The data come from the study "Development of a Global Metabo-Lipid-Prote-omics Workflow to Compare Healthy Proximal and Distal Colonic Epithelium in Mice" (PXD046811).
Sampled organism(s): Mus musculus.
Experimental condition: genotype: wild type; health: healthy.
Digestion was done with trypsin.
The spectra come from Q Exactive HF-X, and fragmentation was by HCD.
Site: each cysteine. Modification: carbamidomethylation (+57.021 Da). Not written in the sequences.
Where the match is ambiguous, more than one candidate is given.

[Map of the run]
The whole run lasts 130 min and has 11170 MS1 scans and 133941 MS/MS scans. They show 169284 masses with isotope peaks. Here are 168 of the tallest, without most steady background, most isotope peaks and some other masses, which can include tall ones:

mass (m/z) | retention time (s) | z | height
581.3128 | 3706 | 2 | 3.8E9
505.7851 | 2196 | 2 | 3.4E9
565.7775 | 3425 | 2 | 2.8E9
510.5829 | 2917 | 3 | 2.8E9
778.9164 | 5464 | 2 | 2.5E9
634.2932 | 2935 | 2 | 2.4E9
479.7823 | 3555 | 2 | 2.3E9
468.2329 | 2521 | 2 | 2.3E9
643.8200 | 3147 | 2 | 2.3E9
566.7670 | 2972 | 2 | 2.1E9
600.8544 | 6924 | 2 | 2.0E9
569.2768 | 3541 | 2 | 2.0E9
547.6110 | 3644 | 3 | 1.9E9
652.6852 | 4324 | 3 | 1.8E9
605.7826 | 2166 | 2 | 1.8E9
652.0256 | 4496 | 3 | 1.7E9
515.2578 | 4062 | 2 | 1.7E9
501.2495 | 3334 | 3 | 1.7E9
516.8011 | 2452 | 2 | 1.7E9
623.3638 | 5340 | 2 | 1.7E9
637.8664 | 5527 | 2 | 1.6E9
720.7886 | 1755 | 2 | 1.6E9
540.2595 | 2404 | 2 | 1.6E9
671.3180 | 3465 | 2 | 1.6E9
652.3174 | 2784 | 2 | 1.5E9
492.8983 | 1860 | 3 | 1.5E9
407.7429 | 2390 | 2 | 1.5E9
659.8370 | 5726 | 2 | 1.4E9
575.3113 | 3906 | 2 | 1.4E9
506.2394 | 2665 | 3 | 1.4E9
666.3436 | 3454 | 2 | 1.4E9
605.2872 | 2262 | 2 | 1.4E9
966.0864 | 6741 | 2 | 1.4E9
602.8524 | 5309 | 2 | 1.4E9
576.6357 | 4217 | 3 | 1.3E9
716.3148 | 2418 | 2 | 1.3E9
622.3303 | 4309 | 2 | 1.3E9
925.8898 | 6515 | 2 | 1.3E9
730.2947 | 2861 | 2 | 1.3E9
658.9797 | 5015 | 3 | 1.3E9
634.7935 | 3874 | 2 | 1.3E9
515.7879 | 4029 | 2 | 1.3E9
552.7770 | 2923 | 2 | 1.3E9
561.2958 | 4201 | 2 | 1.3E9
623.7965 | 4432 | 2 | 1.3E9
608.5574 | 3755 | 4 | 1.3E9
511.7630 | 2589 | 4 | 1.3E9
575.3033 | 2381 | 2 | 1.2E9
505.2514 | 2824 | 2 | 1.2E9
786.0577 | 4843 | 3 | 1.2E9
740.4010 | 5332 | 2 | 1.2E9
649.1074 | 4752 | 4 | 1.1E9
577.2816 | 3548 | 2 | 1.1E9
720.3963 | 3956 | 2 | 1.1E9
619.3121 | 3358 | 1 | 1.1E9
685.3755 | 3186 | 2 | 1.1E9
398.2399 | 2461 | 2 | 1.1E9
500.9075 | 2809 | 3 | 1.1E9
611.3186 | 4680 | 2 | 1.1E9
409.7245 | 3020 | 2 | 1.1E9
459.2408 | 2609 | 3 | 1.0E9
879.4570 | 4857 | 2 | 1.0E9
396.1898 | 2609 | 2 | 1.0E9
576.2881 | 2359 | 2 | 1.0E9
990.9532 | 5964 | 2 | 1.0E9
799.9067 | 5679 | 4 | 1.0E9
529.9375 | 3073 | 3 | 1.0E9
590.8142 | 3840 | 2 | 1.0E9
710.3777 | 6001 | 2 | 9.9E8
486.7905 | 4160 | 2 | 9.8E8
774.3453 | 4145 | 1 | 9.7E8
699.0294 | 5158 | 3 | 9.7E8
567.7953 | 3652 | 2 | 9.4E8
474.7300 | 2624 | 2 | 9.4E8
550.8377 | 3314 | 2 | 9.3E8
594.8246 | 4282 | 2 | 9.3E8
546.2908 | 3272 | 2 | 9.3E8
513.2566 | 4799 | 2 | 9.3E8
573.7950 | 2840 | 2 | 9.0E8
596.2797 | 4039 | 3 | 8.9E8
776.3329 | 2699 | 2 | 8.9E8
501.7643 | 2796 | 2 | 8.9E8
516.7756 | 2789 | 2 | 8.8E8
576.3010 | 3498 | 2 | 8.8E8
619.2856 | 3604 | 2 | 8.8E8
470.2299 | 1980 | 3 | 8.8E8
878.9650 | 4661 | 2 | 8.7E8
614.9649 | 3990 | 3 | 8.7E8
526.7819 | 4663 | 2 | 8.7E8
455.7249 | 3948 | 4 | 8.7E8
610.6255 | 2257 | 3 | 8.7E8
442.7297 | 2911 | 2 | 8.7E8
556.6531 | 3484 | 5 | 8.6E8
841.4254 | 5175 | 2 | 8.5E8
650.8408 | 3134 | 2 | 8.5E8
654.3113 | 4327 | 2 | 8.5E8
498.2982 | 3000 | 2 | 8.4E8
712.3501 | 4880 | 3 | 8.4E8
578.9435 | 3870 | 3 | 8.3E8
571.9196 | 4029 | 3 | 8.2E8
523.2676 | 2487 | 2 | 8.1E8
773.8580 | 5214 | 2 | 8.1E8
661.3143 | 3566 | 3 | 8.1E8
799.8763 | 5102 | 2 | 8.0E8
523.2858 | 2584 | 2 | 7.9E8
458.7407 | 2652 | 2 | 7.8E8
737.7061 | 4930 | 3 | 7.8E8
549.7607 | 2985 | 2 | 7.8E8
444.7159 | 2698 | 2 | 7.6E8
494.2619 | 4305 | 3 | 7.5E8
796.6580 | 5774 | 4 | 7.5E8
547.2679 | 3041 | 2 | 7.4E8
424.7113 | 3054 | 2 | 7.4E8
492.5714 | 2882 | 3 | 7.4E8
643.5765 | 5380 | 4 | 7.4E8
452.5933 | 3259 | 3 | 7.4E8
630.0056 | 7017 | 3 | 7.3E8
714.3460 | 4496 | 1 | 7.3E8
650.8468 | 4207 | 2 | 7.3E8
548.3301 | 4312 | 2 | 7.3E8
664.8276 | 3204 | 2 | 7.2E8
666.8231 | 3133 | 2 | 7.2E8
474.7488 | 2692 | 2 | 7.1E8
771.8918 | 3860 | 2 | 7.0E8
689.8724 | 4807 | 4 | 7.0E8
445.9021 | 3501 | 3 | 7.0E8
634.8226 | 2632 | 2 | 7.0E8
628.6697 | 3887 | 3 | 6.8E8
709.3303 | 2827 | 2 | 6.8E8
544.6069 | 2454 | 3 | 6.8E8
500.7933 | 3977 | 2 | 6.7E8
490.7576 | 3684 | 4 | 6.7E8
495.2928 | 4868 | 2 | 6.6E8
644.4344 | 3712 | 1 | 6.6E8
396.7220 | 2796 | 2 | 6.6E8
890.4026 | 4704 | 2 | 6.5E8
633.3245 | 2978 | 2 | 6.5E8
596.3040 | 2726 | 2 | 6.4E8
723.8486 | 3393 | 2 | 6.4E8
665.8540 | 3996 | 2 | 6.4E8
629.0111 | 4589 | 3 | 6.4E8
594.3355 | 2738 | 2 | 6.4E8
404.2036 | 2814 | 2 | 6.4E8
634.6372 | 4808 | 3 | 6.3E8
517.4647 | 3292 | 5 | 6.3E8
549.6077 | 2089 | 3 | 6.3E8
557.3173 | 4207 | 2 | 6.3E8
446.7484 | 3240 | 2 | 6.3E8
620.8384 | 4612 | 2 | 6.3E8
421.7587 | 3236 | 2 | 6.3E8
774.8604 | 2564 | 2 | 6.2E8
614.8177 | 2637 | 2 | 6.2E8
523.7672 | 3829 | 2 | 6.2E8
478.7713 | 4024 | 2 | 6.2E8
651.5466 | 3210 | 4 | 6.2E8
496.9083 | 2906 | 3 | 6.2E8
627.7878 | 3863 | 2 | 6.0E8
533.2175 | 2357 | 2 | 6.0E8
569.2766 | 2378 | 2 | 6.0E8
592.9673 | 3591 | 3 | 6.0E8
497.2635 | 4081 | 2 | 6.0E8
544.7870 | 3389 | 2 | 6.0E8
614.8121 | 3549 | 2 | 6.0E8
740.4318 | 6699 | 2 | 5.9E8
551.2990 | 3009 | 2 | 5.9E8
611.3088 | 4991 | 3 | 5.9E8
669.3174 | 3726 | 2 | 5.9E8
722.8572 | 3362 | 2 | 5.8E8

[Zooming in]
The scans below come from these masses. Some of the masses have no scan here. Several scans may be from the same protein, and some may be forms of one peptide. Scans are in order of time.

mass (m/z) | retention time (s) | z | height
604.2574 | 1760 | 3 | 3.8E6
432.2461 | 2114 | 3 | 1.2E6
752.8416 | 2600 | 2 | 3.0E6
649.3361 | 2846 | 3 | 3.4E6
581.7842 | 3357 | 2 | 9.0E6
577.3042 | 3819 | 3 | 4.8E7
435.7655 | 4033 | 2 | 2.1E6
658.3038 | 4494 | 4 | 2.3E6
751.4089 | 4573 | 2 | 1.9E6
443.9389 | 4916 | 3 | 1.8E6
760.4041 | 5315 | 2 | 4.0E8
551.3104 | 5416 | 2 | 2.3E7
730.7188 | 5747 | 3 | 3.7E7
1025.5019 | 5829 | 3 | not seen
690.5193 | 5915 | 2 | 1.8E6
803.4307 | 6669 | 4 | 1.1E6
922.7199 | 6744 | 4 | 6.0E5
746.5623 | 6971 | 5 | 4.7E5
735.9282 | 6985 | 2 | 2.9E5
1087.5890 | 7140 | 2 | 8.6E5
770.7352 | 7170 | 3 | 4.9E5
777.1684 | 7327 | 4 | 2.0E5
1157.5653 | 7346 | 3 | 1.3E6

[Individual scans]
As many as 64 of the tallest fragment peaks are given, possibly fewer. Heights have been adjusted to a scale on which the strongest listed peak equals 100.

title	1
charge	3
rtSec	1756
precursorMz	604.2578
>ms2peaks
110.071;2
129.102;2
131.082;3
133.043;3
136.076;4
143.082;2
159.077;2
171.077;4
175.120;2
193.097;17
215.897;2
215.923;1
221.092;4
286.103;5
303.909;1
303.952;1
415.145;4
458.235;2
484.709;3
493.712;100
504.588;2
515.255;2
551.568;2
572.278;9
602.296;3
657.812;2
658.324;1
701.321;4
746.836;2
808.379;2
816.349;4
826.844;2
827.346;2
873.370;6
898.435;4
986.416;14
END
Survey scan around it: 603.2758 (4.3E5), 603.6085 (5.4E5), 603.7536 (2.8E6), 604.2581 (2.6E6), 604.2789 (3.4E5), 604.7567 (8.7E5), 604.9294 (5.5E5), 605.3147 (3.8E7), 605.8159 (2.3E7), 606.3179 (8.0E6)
Suggested sequence: SACCEPAHPDGTAGPGAR (prob. 0.90)
From: Taperin (Tprn, A2AI08)
Annotated peaks: 175.120 y1, 898.435 y10, 602.296 y13++, 746.836 y15++, 826.844 y16++, 551.568 y16+++, 159.077 b2, 657.812 y14-H2O++, 131.082 a2, 110.071 Imm-H, 133.043 Imm-C(cam), 827.346 y16++ M+1

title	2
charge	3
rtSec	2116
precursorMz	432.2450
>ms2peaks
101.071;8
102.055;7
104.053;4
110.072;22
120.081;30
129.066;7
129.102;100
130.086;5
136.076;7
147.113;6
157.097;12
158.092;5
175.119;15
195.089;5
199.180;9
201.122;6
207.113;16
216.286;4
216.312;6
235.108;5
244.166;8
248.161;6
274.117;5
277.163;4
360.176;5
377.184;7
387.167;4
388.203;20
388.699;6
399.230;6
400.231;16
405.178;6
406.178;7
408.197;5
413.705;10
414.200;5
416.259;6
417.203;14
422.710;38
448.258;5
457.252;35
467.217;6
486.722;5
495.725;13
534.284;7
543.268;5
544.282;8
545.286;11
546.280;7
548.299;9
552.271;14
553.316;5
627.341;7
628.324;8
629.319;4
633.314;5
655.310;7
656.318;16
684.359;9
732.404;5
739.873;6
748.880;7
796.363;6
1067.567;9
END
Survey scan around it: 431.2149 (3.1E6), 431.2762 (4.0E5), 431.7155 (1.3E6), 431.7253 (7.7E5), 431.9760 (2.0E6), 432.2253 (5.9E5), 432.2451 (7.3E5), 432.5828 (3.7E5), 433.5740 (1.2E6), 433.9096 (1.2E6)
Suggested sequence: AKAESAALHAGLR (prob. 0.90)
From: Transforming acidic coiled-coil-containing protein 1 (Tacc1, Q6Y685)
Annotated peaks: 175.119 y1, 416.259 y4, 553.316 y5, 277.163 y5++, 448.258 y9++, 548.299 y11++, 629.319 b7, 158.092 y1-NH3, 399.230 y4-NH3, 102.055 Imm-E, 110.072 Imm-H

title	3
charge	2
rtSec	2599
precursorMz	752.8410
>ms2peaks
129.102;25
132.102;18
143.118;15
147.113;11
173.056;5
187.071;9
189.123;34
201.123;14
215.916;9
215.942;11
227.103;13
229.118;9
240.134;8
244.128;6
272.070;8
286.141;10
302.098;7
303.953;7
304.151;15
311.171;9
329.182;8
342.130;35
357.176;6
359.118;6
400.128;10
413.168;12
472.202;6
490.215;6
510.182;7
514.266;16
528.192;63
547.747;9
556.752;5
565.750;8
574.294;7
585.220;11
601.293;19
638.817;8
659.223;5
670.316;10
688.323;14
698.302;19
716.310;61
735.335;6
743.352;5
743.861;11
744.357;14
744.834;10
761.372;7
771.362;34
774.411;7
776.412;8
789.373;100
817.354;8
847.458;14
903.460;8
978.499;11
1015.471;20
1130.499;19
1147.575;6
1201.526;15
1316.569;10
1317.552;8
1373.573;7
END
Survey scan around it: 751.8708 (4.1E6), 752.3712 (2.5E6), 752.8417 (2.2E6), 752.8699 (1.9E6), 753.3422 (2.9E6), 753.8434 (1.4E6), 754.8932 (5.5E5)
Suggested sequence: KAEGGASSTPEDADGI (prob. 0.99)
From: Ring finger protein 113A2 (Rnf113a2, Q14B01)
Annotated peaks: 132.102 y1, 189.123 y2, 304.151 y3, 490.215 y5, 716.310 y7, 817.354 y8, 329.182 b3, 514.266 b6, 601.293 b7, 688.323 b8, 789.373 b9, 1015.471 b11, 1130.499 b12, 565.750 b12++, 1201.526 b13, 1316.569 b14, 1373.573 b15, 286.141 y3-H2O, 357.176 y4-H2O, 472.202 y5-H2O, 698.302 y7-H2O, 311.171 b3-H2O, 670.316 b8-H2O, 771.362 b9-H2O, 556.752 b12-H2O++, 173.056 int DG, 187.071 int EG, 227.103 int PE, 302.098 int DAD, 342.130 int PED, 359.118 int DADG, 413.168 int PEDA, 528.192 int PEDAD

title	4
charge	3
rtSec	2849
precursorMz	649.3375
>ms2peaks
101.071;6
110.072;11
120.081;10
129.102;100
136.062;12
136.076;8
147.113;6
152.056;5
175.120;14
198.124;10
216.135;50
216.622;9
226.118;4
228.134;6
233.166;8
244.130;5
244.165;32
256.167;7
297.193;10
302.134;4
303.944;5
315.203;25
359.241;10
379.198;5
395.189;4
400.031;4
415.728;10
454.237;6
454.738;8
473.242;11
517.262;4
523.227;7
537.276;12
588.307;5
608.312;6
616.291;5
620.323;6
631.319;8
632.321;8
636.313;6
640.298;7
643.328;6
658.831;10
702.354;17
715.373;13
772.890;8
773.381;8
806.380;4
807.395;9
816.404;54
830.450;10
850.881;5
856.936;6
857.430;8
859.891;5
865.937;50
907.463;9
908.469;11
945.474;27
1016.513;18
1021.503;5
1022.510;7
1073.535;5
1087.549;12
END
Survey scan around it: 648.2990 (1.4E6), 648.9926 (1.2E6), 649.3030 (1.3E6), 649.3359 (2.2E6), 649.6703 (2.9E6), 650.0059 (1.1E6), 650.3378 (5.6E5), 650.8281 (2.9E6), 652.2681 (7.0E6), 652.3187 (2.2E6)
Suggested sequence: SKVSDLTQAANKNNDALR as its M+1 isotope (prob. 0.85); else something unlisted (prob. 0.15)
From: Desmin (Des, P31001)
Annotated peaks: 175.120 y1, 359.241 y3, 588.307 y5, 702.354 y6, 830.450 y7, 415.728 y7++, 216.135 b2, 315.203 b3, 517.262 b5, 807.395 y15-NH3++, 856.936 y16-NH3++, 198.124 b2-H2O, 297.193 b3-H2O, 643.328 precursor-NH3+++, 302.134 int VSD, 101.071 Imm-Q

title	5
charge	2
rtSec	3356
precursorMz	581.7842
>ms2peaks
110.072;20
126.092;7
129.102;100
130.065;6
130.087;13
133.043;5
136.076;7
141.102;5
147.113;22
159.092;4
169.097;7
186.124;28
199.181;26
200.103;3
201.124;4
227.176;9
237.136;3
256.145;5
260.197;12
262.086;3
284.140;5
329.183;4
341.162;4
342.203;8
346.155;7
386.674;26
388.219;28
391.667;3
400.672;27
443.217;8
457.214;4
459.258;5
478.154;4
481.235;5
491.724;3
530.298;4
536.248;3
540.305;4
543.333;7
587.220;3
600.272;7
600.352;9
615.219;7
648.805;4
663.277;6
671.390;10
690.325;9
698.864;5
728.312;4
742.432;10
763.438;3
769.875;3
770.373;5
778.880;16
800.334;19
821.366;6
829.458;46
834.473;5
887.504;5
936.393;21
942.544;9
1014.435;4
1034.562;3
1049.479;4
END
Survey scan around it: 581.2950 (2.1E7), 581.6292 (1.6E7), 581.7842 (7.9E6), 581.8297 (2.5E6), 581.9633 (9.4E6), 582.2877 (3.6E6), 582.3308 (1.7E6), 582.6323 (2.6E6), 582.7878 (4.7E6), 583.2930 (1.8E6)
Suggested sequence: ILDMCAAPGSK (prob. 0.99)
From: RNA cytosine C(5)-methyltransferase NSUN2 (Nsun2, Q1HFZ0)
Annotated peaks: 147.113 y1, 388.219 y4, 459.258 y5, 530.298 y6, 690.325 y7, 821.366 y8, 936.393 y9, 1049.479 y10, 227.176 b2, 342.203 b3, 129.102 y1-H2O, 130.087 y1-NH3, 199.181 a2, 133.043 Imm-C(cam)
Likely also present: GKCTTDHISAAGPWLK [z=3] - 186.124 b2, 260.197 y2, 346.155 b3, 543.333 y4, 600.352 y5, 663.277 b6, 671.390 y6, 800.334 b7, 829.458 y8, 942.544 y9

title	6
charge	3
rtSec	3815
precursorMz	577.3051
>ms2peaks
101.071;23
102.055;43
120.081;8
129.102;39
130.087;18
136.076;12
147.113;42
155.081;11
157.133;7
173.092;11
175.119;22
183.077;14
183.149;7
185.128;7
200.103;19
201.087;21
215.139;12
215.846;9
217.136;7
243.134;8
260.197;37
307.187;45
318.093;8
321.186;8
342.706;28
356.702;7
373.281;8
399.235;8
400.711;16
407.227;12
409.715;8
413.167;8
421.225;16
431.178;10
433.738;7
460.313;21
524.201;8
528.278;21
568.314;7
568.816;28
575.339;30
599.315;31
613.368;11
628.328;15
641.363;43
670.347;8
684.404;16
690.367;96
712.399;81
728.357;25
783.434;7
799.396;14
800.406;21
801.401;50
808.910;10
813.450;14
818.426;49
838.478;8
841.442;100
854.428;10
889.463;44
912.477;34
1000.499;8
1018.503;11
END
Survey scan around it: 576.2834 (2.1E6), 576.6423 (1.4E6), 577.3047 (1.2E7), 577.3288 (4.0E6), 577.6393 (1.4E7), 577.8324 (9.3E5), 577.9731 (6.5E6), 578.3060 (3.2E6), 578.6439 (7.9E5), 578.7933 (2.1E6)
Suggested sequence: IERELAEAQDDSILK (prob. 0.99)
From: ATP synthase F(0) complex subunit e, mitochondrial (Atp5me, Q06185)
Annotated peaks: 147.113 y1, 260.197 y2, 373.281 y3, 460.313 y4, 575.339 y5, 690.367 y6, 818.426 y7, 409.715 y7++, 889.463 y8, 1018.503 y9, 808.910 y14++, 243.134 b2, 399.235 b3, 528.278 b4, 641.363 b5, 321.186 b5++, 712.399 b6, 356.702 b6++, 841.442 b7, 421.225 b7++, 912.477 b8, 129.102 y1-H2O, 130.087 y1-NH3, 801.401 y7-NH3, 400.711 y7-H2O++, 1000.499 y9-H2O, 215.139 a2, 613.368 a5, 684.404 a6, 813.450 a7, 157.133 int LA-CO, 173.092 int AE-CO, 183.077 int AE-H2O, 185.128 int LA, 200.103 int AQ, 201.087 int AE, 318.093 int DDS, 431.178 int DDSI, 101.071 Imm-Q, 102.055 Imm-E

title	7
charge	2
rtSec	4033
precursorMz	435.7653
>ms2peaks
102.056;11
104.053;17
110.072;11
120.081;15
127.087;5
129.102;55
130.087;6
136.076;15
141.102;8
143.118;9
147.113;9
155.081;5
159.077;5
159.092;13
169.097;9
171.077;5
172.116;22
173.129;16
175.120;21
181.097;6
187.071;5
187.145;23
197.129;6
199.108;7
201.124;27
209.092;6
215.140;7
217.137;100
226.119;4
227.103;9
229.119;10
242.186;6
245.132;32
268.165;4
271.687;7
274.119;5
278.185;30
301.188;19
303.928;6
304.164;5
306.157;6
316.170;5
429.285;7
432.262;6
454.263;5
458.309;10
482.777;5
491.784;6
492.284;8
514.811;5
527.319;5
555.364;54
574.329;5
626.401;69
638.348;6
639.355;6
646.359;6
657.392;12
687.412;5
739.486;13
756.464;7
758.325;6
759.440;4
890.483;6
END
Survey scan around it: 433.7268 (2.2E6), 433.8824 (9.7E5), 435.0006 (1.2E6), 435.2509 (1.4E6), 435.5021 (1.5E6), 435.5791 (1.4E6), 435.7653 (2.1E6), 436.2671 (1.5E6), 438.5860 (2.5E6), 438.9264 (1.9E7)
Suggested sequence: MIAPAVLR (prob. 0.99)
From: Cytochrome c oxidase assembly protein COX16 homolog, mitochondrial (Cox16, Q9CR63)
Annotated peaks: 175.120 y1, 458.309 y4, 555.364 y5, 278.185 y5++, 626.401 y6, 739.486 y7, 245.132 b2, 316.170 b3, 217.137 a2, 141.102 int AP-CO, 169.097 int AP, 268.165 int PAV, 104.053 Imm-M

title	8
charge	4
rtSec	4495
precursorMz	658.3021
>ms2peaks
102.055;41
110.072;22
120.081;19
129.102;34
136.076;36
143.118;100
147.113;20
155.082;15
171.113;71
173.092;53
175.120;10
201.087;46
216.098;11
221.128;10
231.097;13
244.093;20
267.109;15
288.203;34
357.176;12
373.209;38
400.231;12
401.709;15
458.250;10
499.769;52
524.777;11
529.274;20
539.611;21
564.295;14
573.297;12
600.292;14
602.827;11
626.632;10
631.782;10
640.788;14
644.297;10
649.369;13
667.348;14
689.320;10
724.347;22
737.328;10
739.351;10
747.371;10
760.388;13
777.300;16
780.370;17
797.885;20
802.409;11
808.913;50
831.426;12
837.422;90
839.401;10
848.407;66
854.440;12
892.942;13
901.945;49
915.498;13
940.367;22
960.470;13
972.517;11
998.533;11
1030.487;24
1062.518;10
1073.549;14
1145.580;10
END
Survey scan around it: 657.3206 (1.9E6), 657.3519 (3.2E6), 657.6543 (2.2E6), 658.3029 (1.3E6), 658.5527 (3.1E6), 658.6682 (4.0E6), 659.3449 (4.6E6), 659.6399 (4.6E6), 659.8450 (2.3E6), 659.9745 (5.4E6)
Suggested sequence: KFCFDAVSHTSPVTLYDCHSMK (prob. 0.60); else something unlisted (prob. 0.40)
From: Polypeptide N-acetylgalactosaminyltransferase 10 (Galnt10, Q6P9S7), if the peptide is right
Annotated peaks: 147.113 y1, 777.300 y6, 940.367 y7, 640.788 b11++, 689.320 b12++, 129.102 y1-H2O, 631.782 b11-H2O++, 780.370 b14-H2O++, 110.072 Imm-H, 120.081 Imm-F, 136.076 Imm-Y
Likely also present: GLEGPWERPPPLDEPQR [z=3] - 171.113 b2, 175.120 y1, 357.176 b4, 400.231 y3, 529.274 y4, 644.297 y5, 854.440 y7

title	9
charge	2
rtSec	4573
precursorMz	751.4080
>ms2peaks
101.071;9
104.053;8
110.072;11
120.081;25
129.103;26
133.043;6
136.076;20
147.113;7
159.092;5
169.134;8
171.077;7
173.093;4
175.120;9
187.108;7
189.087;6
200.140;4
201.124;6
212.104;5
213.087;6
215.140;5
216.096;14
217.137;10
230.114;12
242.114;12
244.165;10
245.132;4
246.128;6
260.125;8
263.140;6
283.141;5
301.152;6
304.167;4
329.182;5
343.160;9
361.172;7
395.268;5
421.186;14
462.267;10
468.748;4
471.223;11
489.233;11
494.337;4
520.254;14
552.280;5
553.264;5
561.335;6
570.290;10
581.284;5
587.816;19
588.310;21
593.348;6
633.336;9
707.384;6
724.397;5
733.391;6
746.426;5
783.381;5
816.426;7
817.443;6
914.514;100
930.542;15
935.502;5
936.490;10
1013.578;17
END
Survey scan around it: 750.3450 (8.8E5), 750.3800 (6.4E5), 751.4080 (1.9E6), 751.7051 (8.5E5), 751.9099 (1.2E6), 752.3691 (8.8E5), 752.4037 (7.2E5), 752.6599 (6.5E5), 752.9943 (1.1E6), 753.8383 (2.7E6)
Suggested sequence: TSATQVPALLVNCK (prob. 0.99)
From: Isoform 2 of Nuclear receptor-interacting protein 2 (Nrip2, Q9JHR9-2) (or a close relative)
Annotated peaks: 147.113 y1, 421.186 y3, 520.254 y4, 633.336 y5, 746.426 y6, 914.514 y8, 1013.578 y9, 189.087 b2, 260.125 b3, 361.172 b4, 489.233 b5, 129.103 y1-H2O, 171.077 b2-H2O, 242.114 b3-H2O, 343.160 b4-H2O, 471.223 b5-H2O, 570.290 b6-H2O, 173.093 int AT, 212.104 int TQ-H2O, 230.114 int TQ, 283.141 int ATQ-H2O, 301.152 int ATQ, 329.182 int TQV, 395.268 int PALL, 494.337 int PALLV, 101.071 Imm-Q, 133.043 Imm-C(cam)

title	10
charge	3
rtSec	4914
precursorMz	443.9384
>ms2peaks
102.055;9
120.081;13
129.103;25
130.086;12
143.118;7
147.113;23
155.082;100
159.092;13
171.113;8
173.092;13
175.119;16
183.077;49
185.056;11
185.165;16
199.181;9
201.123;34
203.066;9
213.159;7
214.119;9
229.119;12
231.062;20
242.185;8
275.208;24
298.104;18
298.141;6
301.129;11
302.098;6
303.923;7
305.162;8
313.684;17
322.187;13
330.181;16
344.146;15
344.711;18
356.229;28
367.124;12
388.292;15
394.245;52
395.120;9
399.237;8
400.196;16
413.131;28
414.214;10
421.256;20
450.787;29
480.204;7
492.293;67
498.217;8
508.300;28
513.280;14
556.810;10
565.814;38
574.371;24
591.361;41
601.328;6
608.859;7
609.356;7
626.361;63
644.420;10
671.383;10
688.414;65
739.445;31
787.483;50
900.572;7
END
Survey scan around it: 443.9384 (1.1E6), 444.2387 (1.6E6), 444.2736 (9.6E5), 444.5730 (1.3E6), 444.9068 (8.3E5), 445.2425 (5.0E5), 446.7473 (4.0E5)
Suggested sequence: LLRQDIVAVFR (prob. 0.99)
From: Large ribosomal subunit protein uL10m (Mrpl10, Q3TBW2)
Annotated peaks: 175.119 y1, 322.187 y2, 421.256 y3, 492.293 y4, 591.361 y5, 608.859 y10++, 626.361 b5, 313.684 b5++, 739.445 b6, 305.162 y2-NH3, 199.181 a2, 400.196 int RQD, 513.280 int LRQD, 120.081 Imm-F, 609.356 y10++ M+1
Likely also present: EADDIVNWLKK [z=3] - 147.113 y1, 275.208 y2, 388.292 y3, 574.371 y4, 688.414 y5, 787.483 y6, 900.572 y7

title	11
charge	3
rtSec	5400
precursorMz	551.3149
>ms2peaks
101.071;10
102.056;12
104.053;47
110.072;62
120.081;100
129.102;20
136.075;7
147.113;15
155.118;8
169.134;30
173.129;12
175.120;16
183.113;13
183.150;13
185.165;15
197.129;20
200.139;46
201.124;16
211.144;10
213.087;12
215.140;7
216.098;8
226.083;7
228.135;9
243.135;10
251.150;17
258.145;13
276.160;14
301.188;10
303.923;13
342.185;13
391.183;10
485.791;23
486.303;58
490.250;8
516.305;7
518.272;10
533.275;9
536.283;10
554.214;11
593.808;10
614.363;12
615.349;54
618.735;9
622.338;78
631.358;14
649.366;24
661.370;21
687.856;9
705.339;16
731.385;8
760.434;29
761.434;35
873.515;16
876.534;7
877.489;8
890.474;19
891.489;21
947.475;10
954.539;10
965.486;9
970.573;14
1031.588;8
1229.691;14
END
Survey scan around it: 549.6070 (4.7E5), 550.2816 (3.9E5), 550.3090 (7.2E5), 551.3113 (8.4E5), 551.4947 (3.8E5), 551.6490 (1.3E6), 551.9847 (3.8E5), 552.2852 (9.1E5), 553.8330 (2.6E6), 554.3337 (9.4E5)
Suggested sequence: HLPTSIIEFQPTLR (prob. 0.90)
From: Conserved oligomeric Golgi complex subunit 1 (Cog1, Q9Z160)
Annotated peaks: 175.120 y1, 486.303 y4, 614.363 y5, 761.434 y6, 890.474 y7, 251.150 b2, 536.283 b5, 649.366 b6, 891.489 b8, 518.272 b5-H2O, 631.358 b6-H2O, 101.071 Imm-Q, 102.056 Imm-E, 110.072 Imm-H, 120.081 Imm-F
Likely also present: MPLVGLGTWK [z=2] - 147.113 y1, 342.185 b3, 661.370 y6, 760.434 y7, 873.515 y8, 970.573 y9

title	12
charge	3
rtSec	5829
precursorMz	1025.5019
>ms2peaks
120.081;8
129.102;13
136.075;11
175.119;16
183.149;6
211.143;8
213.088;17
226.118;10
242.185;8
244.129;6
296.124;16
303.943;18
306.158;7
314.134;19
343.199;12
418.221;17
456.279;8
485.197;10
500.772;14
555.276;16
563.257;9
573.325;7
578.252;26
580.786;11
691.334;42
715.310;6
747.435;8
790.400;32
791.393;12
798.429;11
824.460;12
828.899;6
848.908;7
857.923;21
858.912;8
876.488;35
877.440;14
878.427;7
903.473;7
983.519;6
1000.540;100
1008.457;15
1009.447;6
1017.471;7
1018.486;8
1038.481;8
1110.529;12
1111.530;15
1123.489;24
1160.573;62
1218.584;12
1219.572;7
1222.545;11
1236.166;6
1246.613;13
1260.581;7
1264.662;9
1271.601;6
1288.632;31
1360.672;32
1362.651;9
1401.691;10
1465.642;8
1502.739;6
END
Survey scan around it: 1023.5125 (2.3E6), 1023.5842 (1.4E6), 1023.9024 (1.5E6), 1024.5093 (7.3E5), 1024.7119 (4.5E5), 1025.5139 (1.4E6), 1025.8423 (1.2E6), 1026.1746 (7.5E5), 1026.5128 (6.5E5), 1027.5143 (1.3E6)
Suggested sequence: GSVVLKYEPDSANPDTLQCPIVLCGWR (prob. 0.90)
From: RNA cytosine C(5)-methyltransferase NSUN2 (Nsun2, Q1HFZ0)
Annotated peaks: 175.119 y1, 418.221 y3, 578.252 y4, 691.334 y5, 790.400 y6, 903.473 y7, 1000.540 y8, 500.772 y8++, 1160.573 y9, 580.786 y9++, 1288.632 y10, 1401.691 y11, 1502.739 y12, 857.923 y14++, 244.129 b3, 343.199 b4, 456.279 b5, 747.435 b7, 876.488 b8, 1246.613 b12, 1360.672 b13, 983.519 y8-NH3, 1271.601 y10-NH3, 848.908 y14-H2O++, 226.118 b3-H2O, 828.899 b16-NH3++, 183.149 int PI-CO, 211.143 int PI, 213.088 int PD, 242.185 int LK, 296.124 int PDT-H2O, 314.134 int PDT, 485.197 int PDSAN, 555.276 int PDTLQ, 715.310 int PDTLQC, 136.075 Imm-Y

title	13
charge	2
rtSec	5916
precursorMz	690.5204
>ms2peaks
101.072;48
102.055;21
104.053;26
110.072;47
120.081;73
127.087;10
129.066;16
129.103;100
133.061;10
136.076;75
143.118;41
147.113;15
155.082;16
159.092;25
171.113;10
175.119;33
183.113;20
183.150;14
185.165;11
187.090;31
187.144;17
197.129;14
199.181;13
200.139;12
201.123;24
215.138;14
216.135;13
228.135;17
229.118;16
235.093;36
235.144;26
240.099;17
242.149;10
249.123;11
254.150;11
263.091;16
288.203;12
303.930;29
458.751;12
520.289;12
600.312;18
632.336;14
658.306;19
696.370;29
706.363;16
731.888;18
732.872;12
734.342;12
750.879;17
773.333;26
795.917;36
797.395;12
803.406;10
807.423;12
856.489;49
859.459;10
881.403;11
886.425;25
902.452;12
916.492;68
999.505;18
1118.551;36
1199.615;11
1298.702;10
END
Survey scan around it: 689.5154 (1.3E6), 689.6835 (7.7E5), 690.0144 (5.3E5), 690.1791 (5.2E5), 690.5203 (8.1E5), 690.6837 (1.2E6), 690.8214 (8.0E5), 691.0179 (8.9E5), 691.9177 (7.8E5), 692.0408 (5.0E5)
Suggested sequence: unidentified
Part of the spectrum fits: LDNNLDSVSLLIDHVCSR [z=3] - 175.119 y1, 229.118 b2, 658.306 y5, 773.333 y6, 886.425 y7, 999.505 y8, 1199.615 y10

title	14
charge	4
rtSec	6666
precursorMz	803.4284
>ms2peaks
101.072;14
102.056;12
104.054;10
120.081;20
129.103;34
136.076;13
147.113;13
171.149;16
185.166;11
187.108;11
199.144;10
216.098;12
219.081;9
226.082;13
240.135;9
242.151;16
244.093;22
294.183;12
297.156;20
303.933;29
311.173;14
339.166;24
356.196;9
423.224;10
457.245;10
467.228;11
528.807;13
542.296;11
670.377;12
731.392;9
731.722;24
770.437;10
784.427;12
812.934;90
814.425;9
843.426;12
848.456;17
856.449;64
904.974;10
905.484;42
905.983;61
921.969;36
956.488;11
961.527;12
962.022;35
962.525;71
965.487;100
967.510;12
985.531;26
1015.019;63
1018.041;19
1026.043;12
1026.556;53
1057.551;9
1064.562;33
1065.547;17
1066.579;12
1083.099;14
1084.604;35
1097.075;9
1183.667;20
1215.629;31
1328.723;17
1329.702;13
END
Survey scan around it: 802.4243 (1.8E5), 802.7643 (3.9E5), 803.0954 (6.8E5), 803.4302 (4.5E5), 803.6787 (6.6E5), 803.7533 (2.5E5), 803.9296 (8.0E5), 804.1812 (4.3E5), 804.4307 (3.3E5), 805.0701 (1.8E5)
Suggested sequence: unidentified

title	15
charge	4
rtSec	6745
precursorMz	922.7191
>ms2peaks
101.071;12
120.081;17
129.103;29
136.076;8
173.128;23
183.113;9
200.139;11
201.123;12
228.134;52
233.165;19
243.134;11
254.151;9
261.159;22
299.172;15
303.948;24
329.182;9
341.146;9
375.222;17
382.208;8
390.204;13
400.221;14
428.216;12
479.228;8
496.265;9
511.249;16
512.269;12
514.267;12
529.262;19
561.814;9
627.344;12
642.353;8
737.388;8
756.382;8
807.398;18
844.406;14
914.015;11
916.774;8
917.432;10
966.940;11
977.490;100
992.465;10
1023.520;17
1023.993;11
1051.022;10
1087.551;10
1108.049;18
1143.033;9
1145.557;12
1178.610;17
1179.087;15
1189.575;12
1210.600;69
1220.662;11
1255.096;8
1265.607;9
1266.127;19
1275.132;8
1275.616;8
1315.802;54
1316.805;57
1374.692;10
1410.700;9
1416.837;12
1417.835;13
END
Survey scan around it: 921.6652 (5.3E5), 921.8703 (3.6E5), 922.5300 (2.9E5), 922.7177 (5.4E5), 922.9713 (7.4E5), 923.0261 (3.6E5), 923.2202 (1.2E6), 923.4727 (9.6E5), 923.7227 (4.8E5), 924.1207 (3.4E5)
Suggested sequence: LNATNIELATVQPGQNFHM(ox)FTKEELEEVIKDI (prob. 0.90)
From: Proteasome subunit alpha type-5 (Psma5, Q9Z2U1)
Annotated peaks: 375.222 y3, 1210.600 y20++, 807.398 y20+++, 1374.692 y23++, 916.774 y23+++, 228.134 b2, 299.172 b3, 400.221 b4, 514.267 b5, 627.344 b6, 756.382 b7, 1265.607 y21-H2O++, 1266.127 y21-NH3++, 382.208 b4-H2O, 200.139 a2, 329.182 int TNI, 101.071 Imm-Q, 120.081 Imm-F

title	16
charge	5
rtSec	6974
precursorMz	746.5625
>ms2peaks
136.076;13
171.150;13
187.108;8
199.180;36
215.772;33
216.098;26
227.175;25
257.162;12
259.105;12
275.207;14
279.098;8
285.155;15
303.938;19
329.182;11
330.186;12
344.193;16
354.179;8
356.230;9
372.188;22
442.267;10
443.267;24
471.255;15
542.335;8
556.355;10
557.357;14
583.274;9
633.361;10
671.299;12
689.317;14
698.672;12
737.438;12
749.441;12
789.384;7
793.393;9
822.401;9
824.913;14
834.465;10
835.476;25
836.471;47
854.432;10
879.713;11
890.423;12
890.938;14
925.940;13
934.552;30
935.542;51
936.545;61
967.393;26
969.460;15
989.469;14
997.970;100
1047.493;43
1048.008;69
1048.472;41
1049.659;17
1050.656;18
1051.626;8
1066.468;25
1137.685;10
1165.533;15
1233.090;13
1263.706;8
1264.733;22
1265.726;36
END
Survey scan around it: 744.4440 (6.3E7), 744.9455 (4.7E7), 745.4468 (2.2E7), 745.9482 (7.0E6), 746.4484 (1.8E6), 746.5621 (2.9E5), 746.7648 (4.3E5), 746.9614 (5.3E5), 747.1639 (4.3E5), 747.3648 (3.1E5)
Suggested sequence: AGSSADTVYDVVVSGGGLVGSAMACALGHDIHFHDKK (prob. 0.90)
From: Ubiquinone biosynthesis monooxygenase COQ6, mitochondrial (Coq6, Q8R1S0)
Annotated peaks: 275.207 y2, 789.384 y13++, 824.913 y14++, 890.423 y15++, 925.940 y16++, 969.460 y17++, 997.970 y18++, 1047.493 y19++, 698.672 y19+++, 793.393 y23+++, 1233.090 y24++, 822.401 y24+++, 216.098 b3, 689.317 b8, 967.393 b10, 1066.468 b11, 1165.533 b12, 187.108 y3-NH3++, 671.299 b8-H2O, 259.105 int SGGG, 285.155 int GGGL, 136.076 Imm-Y

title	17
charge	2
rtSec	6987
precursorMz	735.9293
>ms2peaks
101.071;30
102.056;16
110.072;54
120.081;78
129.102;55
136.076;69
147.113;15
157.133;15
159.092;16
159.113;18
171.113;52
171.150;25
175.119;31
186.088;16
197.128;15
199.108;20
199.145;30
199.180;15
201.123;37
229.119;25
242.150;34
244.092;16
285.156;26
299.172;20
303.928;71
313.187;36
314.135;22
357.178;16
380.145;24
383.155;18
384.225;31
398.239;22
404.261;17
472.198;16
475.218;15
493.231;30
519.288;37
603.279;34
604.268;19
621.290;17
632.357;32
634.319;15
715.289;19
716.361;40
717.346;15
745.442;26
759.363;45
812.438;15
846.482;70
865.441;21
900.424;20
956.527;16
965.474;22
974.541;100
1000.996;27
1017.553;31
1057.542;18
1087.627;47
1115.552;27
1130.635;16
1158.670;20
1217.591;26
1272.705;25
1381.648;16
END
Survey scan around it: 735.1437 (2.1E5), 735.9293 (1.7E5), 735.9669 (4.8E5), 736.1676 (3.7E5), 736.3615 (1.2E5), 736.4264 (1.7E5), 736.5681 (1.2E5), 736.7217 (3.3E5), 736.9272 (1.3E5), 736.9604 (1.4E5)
Suggested sequence: VVNALQTLCALIR (prob. 0.99)
From: Armadillo-like helical domain-containing protein 3 (Armh3, Q6PD19)
Annotated peaks: 175.119 y1, 632.357 y5, 745.442 y6, 846.482 y7, 974.541 y8, 1087.627 y9, 1158.670 y10, 1272.705 y11, 199.145 b2, 313.187 b3, 384.225 b4, 956.527 y8-H2O, 171.150 a2, 285.156 int VNA, 299.172 int NAL, 398.239 int VNAL, 101.071 Imm-Q

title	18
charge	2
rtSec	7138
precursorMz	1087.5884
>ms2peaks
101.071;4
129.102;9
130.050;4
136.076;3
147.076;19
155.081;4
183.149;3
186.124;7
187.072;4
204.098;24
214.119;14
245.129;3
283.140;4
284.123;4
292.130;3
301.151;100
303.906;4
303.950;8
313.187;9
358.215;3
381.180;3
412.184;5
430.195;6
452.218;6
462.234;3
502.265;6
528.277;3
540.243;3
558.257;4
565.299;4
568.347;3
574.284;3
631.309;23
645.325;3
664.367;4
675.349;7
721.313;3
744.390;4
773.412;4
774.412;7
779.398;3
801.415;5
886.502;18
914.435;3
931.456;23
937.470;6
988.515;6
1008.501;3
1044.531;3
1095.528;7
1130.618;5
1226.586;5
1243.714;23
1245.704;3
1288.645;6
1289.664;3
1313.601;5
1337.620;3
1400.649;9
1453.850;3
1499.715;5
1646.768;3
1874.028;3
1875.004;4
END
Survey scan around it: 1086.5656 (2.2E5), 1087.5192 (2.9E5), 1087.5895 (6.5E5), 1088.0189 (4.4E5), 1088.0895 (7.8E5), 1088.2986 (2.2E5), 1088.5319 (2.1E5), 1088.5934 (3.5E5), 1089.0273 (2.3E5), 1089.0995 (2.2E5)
Suggested sequence: LKAPFSELPFLPLYQEPGQ (prob. 0.90)
From: Isoform 2 of Nuclear receptor-interacting protein 2 (Nrip2, Q9JHR9-2)
Annotated peaks: 147.076 y1, 204.098 y2, 301.151 y3, 430.195 y4, 558.257 y5, 721.313 y6, 931.456 y8, 1044.531 y9, 1288.645 y11, 773.412 b7, 886.502 b8, 1130.618 b10, 1243.714 b11, 1453.850 b13, 1874.028 b16, 130.050 y1-NH3, 187.072 y2-NH3, 283.140 y3-H2O, 284.123 y3-NH3, 412.184 y4-H2O, 540.243 y5-H2O, 914.435 y8-NH3, 155.081 int PG, 245.129 int PF, 292.130 int YQ, 358.215 int LPF, 502.265 int PLYQ, 568.347 int PFLPL, 574.284 int PFSEL, 631.309 int PLYQE, 101.071 Imm-Q, 136.076 Imm-Y

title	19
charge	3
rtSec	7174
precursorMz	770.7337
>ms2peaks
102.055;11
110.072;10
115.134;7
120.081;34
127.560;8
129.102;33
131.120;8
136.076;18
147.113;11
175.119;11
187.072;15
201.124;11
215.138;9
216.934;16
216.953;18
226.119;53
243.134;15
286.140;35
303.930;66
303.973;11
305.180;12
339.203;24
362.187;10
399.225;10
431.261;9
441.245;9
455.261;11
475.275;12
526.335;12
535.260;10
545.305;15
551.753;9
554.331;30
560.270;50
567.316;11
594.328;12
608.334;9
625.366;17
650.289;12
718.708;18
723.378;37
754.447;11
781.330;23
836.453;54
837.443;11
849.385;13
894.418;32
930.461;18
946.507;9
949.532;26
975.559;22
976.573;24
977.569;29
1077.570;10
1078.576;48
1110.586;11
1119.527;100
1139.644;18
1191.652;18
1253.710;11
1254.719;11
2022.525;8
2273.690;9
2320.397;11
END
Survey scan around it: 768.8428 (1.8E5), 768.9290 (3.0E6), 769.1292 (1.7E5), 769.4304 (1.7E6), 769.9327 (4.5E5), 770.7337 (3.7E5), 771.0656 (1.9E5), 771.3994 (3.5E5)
Suggested sequence: HTEILEILEIPQLMDTCVR (prob. 0.99)
From: Conserved oligomeric Golgi complex subunit 8 (Cog8, Q9JJA2)
Annotated peaks: 175.119 y1, 535.260 y4, 650.289 y5, 781.330 y6, 894.418 y7, 1119.527 y9, 560.270 y9++, 594.328 b5, 723.378 b6, 362.187 b6++, 836.453 b7, 949.532 b8, 475.275 b8++, 1078.576 b9, 1191.652 b10, 551.753 y9-NH3++, 930.461 b16-NH3++, 339.203 int IPQ, 102.055 Imm-E, 110.072 Imm-H

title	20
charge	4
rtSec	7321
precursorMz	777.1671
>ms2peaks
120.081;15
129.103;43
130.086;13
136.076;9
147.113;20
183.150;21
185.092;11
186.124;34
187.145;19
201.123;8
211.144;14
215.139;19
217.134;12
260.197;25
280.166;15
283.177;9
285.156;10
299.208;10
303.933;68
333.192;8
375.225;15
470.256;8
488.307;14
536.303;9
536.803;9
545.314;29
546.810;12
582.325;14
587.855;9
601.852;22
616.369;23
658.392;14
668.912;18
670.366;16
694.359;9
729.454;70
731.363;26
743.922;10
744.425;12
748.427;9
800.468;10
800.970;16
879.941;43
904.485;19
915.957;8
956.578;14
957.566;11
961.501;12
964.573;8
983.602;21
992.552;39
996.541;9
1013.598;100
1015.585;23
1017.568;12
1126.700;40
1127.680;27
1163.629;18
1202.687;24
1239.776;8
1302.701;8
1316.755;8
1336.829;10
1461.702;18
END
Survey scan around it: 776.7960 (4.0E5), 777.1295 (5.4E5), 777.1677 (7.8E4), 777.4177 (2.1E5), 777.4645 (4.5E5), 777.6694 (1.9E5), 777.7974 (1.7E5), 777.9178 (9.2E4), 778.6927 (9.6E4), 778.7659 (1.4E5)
Suggested sequence: LTSILQHAVEALAPSLPLQEDFVYHWK (prob. 0.90)
From: FHF complex subunit HOOK interacting protein 2A (Fhip2a, Q8CDM8)
Annotated peaks: 147.113 y1, 333.192 y2, 470.256 y3, 1461.702 y11, 731.363 y11++, 879.941 y14++, 215.139 b2, 546.810 b10++, 1163.629 b11, 582.325 b11++, 129.103 y1-H2O, 130.086 y1-NH3, 187.145 a2, 120.081 Imm-F, 136.076 Imm-Y

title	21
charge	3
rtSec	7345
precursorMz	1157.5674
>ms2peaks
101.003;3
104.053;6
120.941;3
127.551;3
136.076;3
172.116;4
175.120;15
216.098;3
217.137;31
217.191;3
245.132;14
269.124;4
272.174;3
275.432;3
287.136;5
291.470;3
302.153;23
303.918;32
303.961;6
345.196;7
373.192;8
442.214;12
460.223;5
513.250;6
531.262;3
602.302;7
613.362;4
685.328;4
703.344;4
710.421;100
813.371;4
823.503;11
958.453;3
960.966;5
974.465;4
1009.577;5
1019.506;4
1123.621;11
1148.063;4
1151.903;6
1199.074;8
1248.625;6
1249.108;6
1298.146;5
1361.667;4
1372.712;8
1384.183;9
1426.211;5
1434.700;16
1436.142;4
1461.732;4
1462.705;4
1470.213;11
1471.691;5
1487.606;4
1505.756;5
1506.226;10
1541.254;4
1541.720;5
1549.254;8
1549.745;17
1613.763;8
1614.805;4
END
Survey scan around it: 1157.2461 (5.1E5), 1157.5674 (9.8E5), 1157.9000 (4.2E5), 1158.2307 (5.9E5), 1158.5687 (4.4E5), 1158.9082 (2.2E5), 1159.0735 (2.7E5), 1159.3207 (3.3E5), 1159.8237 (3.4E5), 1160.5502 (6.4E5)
Suggested sequence: MLGASAATGDVVTFLDSHCEANVNWLPPLLDR as its M+1 isotope (prob. 0.99)
From: Polypeptide N-acetylgalactosaminyltransferase 10 (Galnt10, Q6P9S7)
Annotated peaks: 175.120 y1, 613.362 y5, 710.421 y6, 823.503 y7, 1009.577 y8, 1123.621 y9, 960.966 y16++, 1199.074 y20++, 1248.625 y21++, 1298.146 y22++, 1384.183 y24++, 1434.700 y25++, 1470.213 y26++, 1505.756 y27++, 1549.254 y28++, 245.132 b2, 302.153 b3, 373.192 b4, 460.223 b5, 531.262 b6, 602.302 b7, 703.344 b8, 974.465 b11, 1549.745 b16, 1426.211 y25-NH3++, 1461.732 y26-NH3++, 442.214 b5-H2O, 513.250 b6-H2O, 685.328 b8-H2O, 958.453 b19-H2O++, 217.137 a2, 345.196 a4, 216.098 int GAS, 287.136 int GASA, 104.053 Imm-M

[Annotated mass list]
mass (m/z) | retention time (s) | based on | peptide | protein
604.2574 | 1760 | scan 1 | SACCEPAHPDGTAGPGAR | Tprn
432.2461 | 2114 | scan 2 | AKAESAALHAGLR | Tacc1
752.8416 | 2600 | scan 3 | KAEGGASSTPEDADGI | Rnf113a2
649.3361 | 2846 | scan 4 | SKVSDLTQAANKNNDALR as its M+1 isotope | Des
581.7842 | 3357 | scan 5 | ILDMCAAPGSK | Nsun2
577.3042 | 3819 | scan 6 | IERELAEAQDDSILK | Atp5me
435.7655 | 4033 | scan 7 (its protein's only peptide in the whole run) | MIAPAVLR | Cox16 (rests on one peptide)
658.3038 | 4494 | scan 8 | KFCFDAVSHTSPVTLYDCHSMK (uncertain) | Galnt10, if the peptide is right
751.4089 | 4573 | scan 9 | TSATQVPALLVNCK | Nrip2 (or a close relative)
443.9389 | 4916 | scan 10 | LLRQDIVAVFR | Mrpl10
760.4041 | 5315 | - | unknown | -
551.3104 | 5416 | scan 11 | HLPTSIIEFQPTLR | Cog1
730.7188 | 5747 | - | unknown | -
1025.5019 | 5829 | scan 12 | GSVVLKYEPDSANPDTLQCPIVLCGWR | Nsun2
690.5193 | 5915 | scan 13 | unknown | -
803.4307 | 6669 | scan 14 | unknown | -
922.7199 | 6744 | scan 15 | LNATNIELATVQPGQNFHM(ox)FTKEELEEVIKDI | Psma5
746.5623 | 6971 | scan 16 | AGSSADTVYDVVVSGGGLVGSAMACALGHDIHFHDKK | Coq6
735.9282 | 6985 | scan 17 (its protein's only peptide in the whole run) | VVNALQTLCALIR | Armh3 (rests on one peptide)
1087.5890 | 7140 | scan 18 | LKAPFSELPFLPLYQEPGQ | Nrip2
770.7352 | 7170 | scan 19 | HTEILEILEIPQLMDTCVR | Cog8
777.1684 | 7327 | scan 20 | LTSILQHAVEALAPSLPLQEDFVYHWK | Fhip2a
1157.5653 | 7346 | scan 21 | MLGASAATGDVVTFLDSHCEANVNWLPPLLDR as its M+1 isotope | Galnt10

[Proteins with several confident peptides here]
- Scans 5 and 12: 2 peptides of RNA cytosine C(5)-methyltransferase NSUN2 (Nsun2, Q1HFZ0). These scans cover residues 180-190 and 654-680 of its 757 residues.
- Scans 9 and 18: 2 peptides of Isoform 2 of Nuclear receptor-interacting protein 2 (Nrip2, Q9JHR9-2). These scans cover residues 100-113 and 211-229 of its 229 residues. 1 of the peptides could also come from a close relative.